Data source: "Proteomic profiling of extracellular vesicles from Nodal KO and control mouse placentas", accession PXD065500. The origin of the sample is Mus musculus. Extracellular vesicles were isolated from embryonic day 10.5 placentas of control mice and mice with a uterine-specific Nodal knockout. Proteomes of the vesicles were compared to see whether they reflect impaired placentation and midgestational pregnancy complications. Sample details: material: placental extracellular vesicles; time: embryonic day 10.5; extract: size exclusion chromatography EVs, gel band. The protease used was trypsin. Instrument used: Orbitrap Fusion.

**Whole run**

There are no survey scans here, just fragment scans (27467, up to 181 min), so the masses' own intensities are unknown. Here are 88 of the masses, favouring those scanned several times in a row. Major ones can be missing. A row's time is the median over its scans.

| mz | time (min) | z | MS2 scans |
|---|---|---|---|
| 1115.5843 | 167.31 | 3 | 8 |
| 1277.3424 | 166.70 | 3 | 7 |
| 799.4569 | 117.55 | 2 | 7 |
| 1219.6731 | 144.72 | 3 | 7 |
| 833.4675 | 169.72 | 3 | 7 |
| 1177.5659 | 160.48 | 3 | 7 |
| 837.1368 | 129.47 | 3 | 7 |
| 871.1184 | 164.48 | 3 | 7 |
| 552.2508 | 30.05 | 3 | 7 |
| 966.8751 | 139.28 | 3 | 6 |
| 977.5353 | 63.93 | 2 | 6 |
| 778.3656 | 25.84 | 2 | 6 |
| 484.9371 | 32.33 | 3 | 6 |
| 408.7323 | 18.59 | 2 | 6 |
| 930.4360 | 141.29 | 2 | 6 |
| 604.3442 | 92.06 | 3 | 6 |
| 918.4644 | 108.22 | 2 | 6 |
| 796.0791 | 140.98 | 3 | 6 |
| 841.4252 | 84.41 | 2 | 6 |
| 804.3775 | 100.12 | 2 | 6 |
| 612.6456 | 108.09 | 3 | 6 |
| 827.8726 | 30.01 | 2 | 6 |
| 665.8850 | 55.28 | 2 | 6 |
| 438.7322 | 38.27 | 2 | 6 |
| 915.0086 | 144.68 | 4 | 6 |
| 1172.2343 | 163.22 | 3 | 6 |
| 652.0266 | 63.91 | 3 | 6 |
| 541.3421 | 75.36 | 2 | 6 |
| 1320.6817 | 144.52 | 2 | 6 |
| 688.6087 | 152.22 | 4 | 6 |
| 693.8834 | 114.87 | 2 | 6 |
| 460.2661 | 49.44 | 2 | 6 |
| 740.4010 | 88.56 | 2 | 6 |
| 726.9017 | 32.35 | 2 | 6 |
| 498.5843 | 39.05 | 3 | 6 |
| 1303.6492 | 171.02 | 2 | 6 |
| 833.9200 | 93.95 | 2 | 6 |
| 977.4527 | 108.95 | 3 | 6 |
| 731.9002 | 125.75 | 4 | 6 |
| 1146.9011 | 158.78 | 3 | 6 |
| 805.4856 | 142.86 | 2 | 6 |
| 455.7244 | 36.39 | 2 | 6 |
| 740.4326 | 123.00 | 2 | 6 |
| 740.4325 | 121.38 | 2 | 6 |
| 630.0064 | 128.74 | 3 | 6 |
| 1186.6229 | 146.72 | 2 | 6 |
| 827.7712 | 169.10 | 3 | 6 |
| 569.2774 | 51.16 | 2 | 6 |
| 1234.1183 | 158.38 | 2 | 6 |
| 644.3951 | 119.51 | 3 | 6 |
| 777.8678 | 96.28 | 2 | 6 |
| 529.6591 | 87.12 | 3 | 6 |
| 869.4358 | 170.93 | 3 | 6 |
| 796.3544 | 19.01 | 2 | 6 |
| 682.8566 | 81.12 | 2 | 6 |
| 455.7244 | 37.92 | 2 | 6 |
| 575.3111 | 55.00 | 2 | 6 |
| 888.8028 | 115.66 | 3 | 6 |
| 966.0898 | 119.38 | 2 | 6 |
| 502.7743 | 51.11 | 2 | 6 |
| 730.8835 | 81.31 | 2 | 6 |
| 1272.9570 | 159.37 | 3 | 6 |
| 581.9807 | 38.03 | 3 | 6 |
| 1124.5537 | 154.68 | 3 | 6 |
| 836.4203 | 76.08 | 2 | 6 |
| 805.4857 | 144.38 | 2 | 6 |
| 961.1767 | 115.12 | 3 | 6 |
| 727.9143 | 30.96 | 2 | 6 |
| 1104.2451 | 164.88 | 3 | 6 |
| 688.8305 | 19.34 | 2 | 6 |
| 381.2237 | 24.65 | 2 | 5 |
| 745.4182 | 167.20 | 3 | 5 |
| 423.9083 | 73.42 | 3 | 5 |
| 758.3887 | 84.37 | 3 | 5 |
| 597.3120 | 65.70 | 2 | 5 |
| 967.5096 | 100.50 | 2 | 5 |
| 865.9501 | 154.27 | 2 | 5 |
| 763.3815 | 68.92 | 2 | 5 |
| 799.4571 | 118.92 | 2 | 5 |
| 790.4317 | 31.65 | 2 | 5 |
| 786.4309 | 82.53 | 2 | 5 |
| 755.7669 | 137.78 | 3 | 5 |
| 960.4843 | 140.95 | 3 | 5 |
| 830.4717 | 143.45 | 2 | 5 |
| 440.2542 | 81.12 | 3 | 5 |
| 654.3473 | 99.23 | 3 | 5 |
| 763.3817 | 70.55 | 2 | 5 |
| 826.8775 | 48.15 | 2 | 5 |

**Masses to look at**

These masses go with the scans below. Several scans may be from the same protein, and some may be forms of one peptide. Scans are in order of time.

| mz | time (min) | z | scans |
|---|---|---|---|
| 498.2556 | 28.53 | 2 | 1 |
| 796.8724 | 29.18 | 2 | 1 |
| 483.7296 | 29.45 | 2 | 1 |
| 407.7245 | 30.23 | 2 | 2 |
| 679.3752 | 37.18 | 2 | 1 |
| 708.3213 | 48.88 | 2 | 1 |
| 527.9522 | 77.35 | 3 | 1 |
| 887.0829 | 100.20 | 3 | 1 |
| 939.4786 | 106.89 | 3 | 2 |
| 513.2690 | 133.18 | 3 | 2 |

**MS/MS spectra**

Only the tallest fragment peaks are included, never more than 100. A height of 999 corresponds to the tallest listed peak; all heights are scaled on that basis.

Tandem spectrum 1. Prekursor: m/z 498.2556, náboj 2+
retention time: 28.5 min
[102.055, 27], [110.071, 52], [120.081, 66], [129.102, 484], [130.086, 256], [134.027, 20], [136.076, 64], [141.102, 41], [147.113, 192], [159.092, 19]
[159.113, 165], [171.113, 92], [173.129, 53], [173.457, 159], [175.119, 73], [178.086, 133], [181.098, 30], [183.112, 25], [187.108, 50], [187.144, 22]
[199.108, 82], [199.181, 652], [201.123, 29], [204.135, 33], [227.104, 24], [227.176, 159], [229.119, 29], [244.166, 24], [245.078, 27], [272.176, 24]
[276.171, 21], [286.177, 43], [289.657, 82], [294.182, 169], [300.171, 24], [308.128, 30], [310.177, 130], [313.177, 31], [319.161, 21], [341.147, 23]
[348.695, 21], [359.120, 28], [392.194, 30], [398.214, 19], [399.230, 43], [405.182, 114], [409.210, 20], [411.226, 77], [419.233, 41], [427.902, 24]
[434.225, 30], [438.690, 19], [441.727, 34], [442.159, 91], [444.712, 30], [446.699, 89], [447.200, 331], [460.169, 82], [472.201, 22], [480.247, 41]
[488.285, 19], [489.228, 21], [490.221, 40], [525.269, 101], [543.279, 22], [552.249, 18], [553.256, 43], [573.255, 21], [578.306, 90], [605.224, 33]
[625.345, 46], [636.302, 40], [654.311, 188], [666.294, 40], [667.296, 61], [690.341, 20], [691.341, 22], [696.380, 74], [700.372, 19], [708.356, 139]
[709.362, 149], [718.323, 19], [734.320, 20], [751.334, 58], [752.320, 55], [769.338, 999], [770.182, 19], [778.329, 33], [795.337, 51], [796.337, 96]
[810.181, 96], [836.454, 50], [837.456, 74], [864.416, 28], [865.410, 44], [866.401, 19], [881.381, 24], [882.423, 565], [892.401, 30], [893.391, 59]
Top candidate: ILDENTYK
Match confidence: firm, 99%
Peak identities:
mz,ion
102.055,E immonium
129.102,y1-H2O+
130.086,y1-NH3+
136.076,Y immonium
147.113,y1+
199.181,a2+
201.123,internal-LD-CO
227.176,b2+
229.119,internal-LD
245.078,internal-DE
310.177,y2+
359.120,internal-DEN
411.226,y3+
460.169,internal-DENT
472.201,internal-LDEN
525.269,y4+
636.302,y5-H2O+
654.311,y5+
751.334,y6-H2O+
769.338,y6+
864.416,y7-H2O+
882.423,y7+

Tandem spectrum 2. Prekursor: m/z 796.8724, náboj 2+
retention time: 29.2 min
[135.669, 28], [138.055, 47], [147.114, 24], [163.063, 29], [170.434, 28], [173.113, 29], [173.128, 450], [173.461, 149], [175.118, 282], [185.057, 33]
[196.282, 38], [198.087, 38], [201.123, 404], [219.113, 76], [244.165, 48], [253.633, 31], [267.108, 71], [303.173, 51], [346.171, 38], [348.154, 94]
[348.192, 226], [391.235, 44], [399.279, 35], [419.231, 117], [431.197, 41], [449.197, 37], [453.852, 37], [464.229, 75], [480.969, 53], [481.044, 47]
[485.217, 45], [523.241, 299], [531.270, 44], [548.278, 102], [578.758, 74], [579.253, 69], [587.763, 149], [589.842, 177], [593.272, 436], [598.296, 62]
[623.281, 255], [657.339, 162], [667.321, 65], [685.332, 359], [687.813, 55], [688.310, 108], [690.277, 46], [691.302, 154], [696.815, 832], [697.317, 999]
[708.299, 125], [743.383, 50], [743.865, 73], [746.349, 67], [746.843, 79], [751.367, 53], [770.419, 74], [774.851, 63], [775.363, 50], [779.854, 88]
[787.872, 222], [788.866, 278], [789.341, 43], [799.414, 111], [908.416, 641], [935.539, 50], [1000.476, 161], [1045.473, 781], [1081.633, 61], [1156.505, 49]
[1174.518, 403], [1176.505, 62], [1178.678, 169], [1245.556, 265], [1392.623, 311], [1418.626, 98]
Top candidate: TVFAEHISDEC[+58.0055]KR
Match confidence: good, 90%
Peak identities:
mz,ion
173.128,a2+
175.118,y1+
201.123,b2+
219.113,internal-FA
267.108,internal-EH
348.154,internal-FAE
348.192,b3+
391.235,a4+
419.231,b4+
464.229,y3+
485.217,internal-FAEH
523.241,y8++
548.278,b5+
578.758,y9-H2O++
579.253,y9-NH3++
587.763,y9++
593.272,y4+
623.281,y10++
657.339,a6+
667.321,b6-H2O+
685.332,b6+
687.813,y11-H2O++
696.815,y11++
697.317,y11++ isotope
708.299,y5+
746.349,y12++
746.843,y12++ isotope
787.872,prec-H2O++
908.416,y7+
1000.476,b9+
1045.473,y8+
1156.505,y9-H2O+
1174.518,y9+
1245.556,y10+
1392.623,y11+
1418.626,b12+

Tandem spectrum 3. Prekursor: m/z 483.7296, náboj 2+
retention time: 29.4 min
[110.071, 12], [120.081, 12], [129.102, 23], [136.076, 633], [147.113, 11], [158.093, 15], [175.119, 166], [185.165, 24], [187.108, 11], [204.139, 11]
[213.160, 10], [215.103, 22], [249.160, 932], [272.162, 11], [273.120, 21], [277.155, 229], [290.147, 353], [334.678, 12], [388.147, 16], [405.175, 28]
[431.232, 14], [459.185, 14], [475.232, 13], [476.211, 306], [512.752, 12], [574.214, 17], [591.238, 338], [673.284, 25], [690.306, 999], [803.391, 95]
Top candidate: YIVDADDR
Match confidence: firm, 99%
Peak identities:
mz,ion
136.076,Y immonium
158.093,y1-NH3+
175.119,y1+
185.165,internal-IV-CO
187.108,internal-VD-CO
213.160,internal-IV
215.103,internal-VD
249.160,a2+
273.120,y2-NH3+
277.155,b2+
290.147,y2+
388.147,y3-NH3+
405.175,y3+
459.185,y4-NH3+
476.211,y4+
574.214,y5-NH3+
591.238,y5+
673.284,y6-NH3+
690.306,y6+
803.391,y7+

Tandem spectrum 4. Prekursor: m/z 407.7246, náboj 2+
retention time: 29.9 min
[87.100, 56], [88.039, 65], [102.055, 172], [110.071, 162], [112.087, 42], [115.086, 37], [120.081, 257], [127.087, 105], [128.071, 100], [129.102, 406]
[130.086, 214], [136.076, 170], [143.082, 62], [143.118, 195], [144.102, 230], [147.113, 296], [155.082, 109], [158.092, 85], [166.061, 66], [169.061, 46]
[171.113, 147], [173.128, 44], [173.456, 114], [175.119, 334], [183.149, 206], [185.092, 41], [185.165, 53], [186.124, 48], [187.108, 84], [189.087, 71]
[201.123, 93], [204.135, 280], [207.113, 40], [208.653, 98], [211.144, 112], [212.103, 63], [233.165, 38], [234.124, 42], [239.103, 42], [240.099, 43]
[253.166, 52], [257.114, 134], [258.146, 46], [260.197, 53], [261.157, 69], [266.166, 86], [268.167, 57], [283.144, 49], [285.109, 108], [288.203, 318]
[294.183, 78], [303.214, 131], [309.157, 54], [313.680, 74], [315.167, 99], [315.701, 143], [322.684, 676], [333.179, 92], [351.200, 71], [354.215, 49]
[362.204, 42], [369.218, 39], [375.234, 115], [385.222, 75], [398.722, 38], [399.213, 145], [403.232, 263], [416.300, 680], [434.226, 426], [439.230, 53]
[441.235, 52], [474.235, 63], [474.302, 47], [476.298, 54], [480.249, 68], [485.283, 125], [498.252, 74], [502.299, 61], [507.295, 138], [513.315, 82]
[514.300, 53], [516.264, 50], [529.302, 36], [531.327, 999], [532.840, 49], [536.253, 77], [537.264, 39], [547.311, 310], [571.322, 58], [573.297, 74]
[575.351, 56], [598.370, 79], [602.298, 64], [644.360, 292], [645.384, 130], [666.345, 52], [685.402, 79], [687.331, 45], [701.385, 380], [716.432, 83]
Top candidate: TNVPDIR
Match confidence: tentative, 55%
Other candidates: NPVTDLR [speculative, 5%]; none of these [tentative, 40%]
More than one peptide fits the precursor and some of the fragments.
Peak identities (top candidate):
mz,ion
88.039,D immonium
112.087,R-NH3 immonium
158.092,y1-NH3+
175.119,y1+
288.203,y2+
315.167,b3+
385.222,y3-H2O+
398.722,prec-H2O++
399.213,prec-NH3++
403.232,y3+
Probably mixed in: LGPLTEGK (2+, m/z 407.74): y1+ 147.113, b2+ 171.113, y2+ 204.135, b3+ 268.167, y3+ 333.179, y4+ 434.226, y5+ 547.311, y6+ 644.360, y7+ 701.385

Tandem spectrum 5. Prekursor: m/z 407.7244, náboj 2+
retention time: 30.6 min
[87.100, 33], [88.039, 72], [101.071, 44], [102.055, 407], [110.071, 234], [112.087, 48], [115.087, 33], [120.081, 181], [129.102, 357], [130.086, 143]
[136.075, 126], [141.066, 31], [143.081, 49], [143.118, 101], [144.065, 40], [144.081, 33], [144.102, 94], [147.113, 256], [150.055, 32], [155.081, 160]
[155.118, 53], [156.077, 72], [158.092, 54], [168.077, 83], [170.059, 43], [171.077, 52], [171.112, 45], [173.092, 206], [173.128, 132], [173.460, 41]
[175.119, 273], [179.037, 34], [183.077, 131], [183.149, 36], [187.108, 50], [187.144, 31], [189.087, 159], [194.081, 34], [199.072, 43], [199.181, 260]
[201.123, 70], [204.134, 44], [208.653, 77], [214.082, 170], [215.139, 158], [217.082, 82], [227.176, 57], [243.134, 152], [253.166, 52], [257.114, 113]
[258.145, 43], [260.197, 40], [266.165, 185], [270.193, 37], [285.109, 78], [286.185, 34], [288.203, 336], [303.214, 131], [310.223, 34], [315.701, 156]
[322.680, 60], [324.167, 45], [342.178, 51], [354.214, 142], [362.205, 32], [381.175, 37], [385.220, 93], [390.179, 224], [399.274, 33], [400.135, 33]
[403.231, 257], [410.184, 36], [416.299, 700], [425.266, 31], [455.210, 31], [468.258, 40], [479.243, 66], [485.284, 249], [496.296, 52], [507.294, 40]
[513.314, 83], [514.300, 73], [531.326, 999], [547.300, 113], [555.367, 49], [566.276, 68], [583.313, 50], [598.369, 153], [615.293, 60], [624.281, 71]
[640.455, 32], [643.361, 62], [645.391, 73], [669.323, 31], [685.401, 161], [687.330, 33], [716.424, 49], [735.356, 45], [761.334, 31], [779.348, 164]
Top candidate: TNVPDIR
Match confidence: tentative, 60%
Other candidates: none of these [tentative, 40%]
Peak identities:
mz,ion
88.039,D immonium
112.087,R-NH3 immonium
158.092,y1-NH3+
175.119,y1+
199.072,b2-NH3+
270.193,y2-H2O+
288.203,y2+
385.220,y3-H2O+
403.231,y3+

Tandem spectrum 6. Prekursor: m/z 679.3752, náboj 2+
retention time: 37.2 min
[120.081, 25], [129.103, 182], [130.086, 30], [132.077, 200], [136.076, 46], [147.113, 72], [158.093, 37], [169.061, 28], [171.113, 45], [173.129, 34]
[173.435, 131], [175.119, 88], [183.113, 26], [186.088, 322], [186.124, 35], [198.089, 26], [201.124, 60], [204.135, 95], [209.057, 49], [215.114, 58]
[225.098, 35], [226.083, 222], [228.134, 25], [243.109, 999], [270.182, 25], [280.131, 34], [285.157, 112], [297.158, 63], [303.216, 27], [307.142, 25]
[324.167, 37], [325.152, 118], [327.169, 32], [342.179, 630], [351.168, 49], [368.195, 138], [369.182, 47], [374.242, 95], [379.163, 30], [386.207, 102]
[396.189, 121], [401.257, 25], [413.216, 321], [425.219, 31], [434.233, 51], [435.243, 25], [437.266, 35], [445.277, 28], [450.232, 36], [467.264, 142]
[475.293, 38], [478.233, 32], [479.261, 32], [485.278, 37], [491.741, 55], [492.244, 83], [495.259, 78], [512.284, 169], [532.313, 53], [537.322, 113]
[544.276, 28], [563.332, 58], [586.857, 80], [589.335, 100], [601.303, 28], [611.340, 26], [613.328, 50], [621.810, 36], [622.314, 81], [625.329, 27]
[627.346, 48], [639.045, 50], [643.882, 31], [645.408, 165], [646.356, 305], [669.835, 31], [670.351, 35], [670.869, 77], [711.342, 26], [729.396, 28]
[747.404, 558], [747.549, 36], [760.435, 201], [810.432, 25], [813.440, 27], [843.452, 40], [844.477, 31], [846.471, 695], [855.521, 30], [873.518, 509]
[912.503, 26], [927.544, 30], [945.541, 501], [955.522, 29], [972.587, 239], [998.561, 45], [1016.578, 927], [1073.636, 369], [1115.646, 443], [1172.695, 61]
Top candidate: NQVAVVTGGGTGIGK
Match confidence: firm, 99%
Peak identities:
mz,ion
129.103,y1-H2O+
130.086,y1-NH3+
147.113,y1+
171.113,internal-VA
173.129,internal-VT-CO
183.113,internal-VT-H2O
186.124,y2-H2O+
201.124,internal-VT
204.135,y2+
215.114,a2+
225.098,b2-H2O+
226.083,b2-NH3+
228.134,internal-QV
243.109,b2+
270.182,internal-VAV
324.167,b3-H2O+
325.152,b3-NH3+
342.179,b3+
374.242,y4+
396.189,b4-NH3+
413.216,b4+
475.293,y5+
495.259,b5-NH3+
512.284,b5+
532.313,y6+
589.335,y7+
646.356,y8+
670.869,prec-NH3++
729.396,y9-H2O+
747.404,y9+
846.471,y10+
945.541,y11+
998.561,y12-H2O+
1016.578,y12+
1115.646,y13+

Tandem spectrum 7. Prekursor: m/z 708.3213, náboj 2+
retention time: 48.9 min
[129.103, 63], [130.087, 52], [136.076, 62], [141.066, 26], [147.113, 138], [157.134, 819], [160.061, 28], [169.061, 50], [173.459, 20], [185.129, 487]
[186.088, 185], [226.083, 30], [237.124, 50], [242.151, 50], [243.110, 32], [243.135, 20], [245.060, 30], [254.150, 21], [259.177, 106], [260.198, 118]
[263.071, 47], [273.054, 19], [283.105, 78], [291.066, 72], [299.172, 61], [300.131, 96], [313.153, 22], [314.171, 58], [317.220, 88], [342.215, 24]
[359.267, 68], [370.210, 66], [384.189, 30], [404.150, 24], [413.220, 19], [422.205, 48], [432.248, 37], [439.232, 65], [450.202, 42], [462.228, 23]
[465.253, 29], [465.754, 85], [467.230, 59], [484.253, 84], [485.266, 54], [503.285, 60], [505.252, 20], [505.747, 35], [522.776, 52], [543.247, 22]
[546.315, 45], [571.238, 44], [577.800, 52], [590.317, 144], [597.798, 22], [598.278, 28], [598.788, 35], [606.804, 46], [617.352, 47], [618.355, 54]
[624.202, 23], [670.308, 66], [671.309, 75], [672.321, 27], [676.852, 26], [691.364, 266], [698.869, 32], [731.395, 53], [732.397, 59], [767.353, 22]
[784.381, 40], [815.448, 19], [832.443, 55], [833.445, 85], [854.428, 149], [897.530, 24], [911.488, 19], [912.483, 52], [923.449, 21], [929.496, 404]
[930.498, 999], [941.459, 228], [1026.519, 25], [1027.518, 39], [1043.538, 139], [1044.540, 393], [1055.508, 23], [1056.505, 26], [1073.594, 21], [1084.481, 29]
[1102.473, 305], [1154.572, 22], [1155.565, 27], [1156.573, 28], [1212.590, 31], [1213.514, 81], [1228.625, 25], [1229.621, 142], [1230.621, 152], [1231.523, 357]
Top candidate: AIEC[+58.0055]SYTSADGLK
Match confidence: good, 90%
Peak identities:
mz,ion
129.103,y1-H2O+
130.087,y1-NH3+
136.076,Y immonium
147.113,y1+
157.134,a2+
185.129,b2+
260.198,y2+
314.171,b3+
317.220,y3+
404.150,internal-IEC[+58.0055]
432.248,y4+
462.228,y9-H2O++
503.285,y5+
590.317,y6+
691.364,y7+
854.428,y8+
923.449,y9-H2O+
941.459,y9+
1102.473,y10+
1213.514,y11-H2O+
1231.523,y11+

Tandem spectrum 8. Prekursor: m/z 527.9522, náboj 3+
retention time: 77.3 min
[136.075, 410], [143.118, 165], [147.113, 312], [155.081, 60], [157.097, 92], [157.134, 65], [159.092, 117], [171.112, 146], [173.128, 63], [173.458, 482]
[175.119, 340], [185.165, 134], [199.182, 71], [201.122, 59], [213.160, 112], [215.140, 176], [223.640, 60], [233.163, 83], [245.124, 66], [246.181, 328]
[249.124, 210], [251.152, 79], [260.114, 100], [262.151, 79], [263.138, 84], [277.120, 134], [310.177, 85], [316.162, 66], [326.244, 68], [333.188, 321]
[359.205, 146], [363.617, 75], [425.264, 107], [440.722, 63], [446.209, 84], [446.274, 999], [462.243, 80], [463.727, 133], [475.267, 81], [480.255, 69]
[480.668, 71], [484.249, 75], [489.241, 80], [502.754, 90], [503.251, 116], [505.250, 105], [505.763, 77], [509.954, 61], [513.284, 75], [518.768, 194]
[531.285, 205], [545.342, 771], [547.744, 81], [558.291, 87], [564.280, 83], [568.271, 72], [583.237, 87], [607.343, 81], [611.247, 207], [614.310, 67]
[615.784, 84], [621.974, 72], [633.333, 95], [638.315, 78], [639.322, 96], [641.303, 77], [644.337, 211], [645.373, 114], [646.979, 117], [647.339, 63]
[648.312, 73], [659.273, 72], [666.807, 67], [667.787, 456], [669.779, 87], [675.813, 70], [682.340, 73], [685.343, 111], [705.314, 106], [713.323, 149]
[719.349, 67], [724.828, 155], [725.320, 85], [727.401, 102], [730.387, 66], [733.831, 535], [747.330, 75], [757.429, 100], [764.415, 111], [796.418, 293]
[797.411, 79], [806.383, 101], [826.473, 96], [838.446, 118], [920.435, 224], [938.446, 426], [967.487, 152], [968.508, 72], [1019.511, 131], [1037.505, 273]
Top candidate: ELLHLGC[+58.0055]NVVIASR
Match confidence: good, 90%
Peak identities:
mz,ion
175.119,y1+
215.140,a2+
223.640,y4++
245.124,y2-NH3+
262.151,y2+
316.162,y3-NH3+
333.188,y3+
446.274,y4+
475.267,b4-H2O+
545.342,y5+
645.373,b6-H2O+
806.383,b7-H2O+
920.435,b8-H2O+
938.446,b8+
1019.511,b9-H2O+
1037.505,b9+

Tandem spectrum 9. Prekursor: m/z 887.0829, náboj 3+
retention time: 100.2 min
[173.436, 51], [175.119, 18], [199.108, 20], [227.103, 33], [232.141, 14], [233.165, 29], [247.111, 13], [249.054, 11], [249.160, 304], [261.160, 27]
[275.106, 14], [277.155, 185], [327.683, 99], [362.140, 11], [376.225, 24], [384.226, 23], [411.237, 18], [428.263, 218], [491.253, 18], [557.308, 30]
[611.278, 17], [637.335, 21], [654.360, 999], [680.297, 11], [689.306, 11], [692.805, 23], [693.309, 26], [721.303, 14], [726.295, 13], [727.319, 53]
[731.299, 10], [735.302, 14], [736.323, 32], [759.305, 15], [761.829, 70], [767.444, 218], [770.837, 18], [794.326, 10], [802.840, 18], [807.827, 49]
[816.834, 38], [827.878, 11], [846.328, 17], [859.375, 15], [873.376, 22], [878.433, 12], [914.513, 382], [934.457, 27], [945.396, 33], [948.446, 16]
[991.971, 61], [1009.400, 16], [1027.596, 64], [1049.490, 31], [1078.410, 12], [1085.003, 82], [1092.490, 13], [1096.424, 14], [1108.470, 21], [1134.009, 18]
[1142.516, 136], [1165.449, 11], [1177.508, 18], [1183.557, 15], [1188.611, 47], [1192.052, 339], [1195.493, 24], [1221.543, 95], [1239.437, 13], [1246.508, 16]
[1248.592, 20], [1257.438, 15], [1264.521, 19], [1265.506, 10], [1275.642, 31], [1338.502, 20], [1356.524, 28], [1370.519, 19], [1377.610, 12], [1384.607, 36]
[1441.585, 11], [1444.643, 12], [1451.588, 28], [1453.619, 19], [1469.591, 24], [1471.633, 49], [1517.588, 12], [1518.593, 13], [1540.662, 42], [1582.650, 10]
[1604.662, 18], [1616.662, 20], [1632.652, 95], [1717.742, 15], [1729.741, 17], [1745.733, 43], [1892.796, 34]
Top candidate: YIVDADDRSGEYSC[+58.0055]IFLPEPVGR
Match confidence: good, 90%
Peak identities:
mz,ion
175.119,y1+
199.108,internal-PE-CO
227.103,internal-PE
232.141,y2+
233.165,internal-IF-CO
247.111,internal-C[+58.0055]I-CO
249.054,internal-SC[+58.0055]
249.160,a2+
261.160,internal-IF
275.106,internal-C[+58.0055]I
277.155,b2+
327.683,y6++
362.140,internal-SC[+58.0055]I
376.225,b3+
384.226,y7++
411.237,y4-NH3+
428.263,y4+
491.253,b4+
557.308,y5+
611.278,b11++
637.335,y6-NH3+
654.360,y6+
692.805,b12++
693.309,b12++ isotope
727.319,b13-H2O++
736.323,b13++
767.444,y7+
807.827,b14-H2O++
816.834,b14++
873.376,b15++
914.513,y8+
934.457,y16++
948.446,b8+
991.971,y17++
1027.596,y9+
1049.490,y18++
1085.003,y19++
1092.490,b10+
1134.009,y20-NH3++
1142.516,y20++
1188.611,y10+
1192.052,y21++
1221.543,b11+
1248.592,y22++
1275.642,y11+
1384.607,b12+
1453.619,b13-H2O+
1471.633,b13+
1604.662,a14+
1632.652,b14+
1717.742,a15+
1745.733,b15+
1892.796,b16+

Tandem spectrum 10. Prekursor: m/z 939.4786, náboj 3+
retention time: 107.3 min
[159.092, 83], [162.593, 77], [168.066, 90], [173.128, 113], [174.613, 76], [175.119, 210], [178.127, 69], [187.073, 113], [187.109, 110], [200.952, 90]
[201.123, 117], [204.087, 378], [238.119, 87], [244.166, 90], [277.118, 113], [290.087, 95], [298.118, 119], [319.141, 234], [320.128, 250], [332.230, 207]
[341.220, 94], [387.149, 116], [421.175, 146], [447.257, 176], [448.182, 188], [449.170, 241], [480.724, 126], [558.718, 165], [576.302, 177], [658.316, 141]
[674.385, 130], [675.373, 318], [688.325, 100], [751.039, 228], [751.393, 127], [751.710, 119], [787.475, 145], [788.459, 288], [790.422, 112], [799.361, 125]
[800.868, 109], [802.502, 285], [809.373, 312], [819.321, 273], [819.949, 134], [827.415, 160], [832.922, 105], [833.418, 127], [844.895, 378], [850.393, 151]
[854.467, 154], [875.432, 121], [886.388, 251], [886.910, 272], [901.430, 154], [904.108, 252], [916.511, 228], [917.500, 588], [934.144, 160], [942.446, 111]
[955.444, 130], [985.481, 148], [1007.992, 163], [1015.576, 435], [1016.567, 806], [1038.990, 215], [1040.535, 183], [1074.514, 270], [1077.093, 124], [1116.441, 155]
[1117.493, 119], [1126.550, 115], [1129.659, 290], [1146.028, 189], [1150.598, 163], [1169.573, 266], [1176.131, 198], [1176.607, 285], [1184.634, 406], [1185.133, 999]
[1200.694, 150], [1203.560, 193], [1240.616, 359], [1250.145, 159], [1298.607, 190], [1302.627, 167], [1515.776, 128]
Top candidate: unassigned

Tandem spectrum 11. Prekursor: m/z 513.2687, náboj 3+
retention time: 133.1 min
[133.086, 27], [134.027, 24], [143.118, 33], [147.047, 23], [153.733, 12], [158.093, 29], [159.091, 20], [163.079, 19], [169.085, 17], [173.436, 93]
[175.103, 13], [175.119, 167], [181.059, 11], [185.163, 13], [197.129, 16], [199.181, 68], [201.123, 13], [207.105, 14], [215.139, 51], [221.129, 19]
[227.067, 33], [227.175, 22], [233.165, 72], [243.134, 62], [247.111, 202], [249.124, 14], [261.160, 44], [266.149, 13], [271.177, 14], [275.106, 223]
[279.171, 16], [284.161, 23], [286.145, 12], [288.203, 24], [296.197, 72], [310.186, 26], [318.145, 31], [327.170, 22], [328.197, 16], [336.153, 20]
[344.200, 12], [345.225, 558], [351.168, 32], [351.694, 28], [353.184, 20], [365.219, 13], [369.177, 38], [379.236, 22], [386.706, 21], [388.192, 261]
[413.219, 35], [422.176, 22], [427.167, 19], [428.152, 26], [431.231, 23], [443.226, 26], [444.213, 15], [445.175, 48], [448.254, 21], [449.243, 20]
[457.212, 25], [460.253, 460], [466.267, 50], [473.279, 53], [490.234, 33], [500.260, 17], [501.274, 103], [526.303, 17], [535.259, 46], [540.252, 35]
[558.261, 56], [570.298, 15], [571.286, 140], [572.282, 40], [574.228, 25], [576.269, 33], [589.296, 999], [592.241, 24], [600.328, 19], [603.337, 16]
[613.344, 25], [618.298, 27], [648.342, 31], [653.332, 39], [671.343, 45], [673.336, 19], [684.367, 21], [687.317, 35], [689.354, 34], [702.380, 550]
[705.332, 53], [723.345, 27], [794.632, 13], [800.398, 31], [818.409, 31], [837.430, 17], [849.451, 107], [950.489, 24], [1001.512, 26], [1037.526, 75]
Top candidate: LC[+58.0055]LISTFLEDGIR
Match confidence: good, 90%
Peak identities:
mz,ion
158.093,y1-NH3+
175.119,y1+
199.181,internal-LI-CO
201.123,internal-IS
215.139,internal-LE-CO
221.129,internal-TF-CO
227.175,internal-LI
233.165,internal-FL-CO
243.134,internal-LE
247.111,a2+
249.124,internal-TF
261.160,internal-FL
271.177,y2-NH3+
275.106,b2+
286.145,y5-H2O++
288.203,y2+
318.145,internal-STF-H2O
328.197,y3-NH3+
336.153,internal-STF
345.225,y3+
351.694,y6++
388.192,b3+
443.226,y4-NH3+
449.243,internal-ISTF
460.253,y4+
473.279,a4+
501.274,b4+
570.298,b5-H2O+
571.286,y5-H2O+
572.282,y5-H2O+ isotope
589.296,y5+
671.343,b6-H2O+
684.367,y6-H2O+
689.354,b6+
702.380,y6+
818.409,b7-H2O+
849.451,y7+
950.489,y8+
1037.526,y9+

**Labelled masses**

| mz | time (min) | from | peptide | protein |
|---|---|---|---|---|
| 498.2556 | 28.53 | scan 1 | ILDENTYK | Tmem106a |
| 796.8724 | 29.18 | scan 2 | TVFAEHISDEC[+58.0055]KR | Rpl3 |
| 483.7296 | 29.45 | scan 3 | YIVDADDR | Bsg |
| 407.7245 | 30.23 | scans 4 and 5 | TNVPDIR (uncertain) | - |
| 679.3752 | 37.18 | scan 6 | NQVAVVTGGGTGIGK | Pecr |
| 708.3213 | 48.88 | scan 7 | AIEC[+58.0055]SYTSADGLK | Dhcr7 |
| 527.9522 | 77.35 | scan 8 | ELLHLGC[+58.0055]NVVIASR | Pecr |
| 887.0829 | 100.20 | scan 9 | YIVDADDRSGEYSC[+58.0055]IFLPEPVGR | Bsg |
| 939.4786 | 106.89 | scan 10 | no label | - |
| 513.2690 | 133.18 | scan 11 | LC[+58.0055]LISTFLEDGIR | Surf4 |

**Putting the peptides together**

- Scans 3 and 9: 2 peptides of Basigin (Bsg, P18572). These scans cover residues 190-212 of its 389 residues.
- Scans 6 and 8: 2 peptides of Peroxisomal trans-2-enoyl-CoA reductase (Pecr, Q99MZ7). These scans cover residues 18-32 and 37-50 of its 303 residues.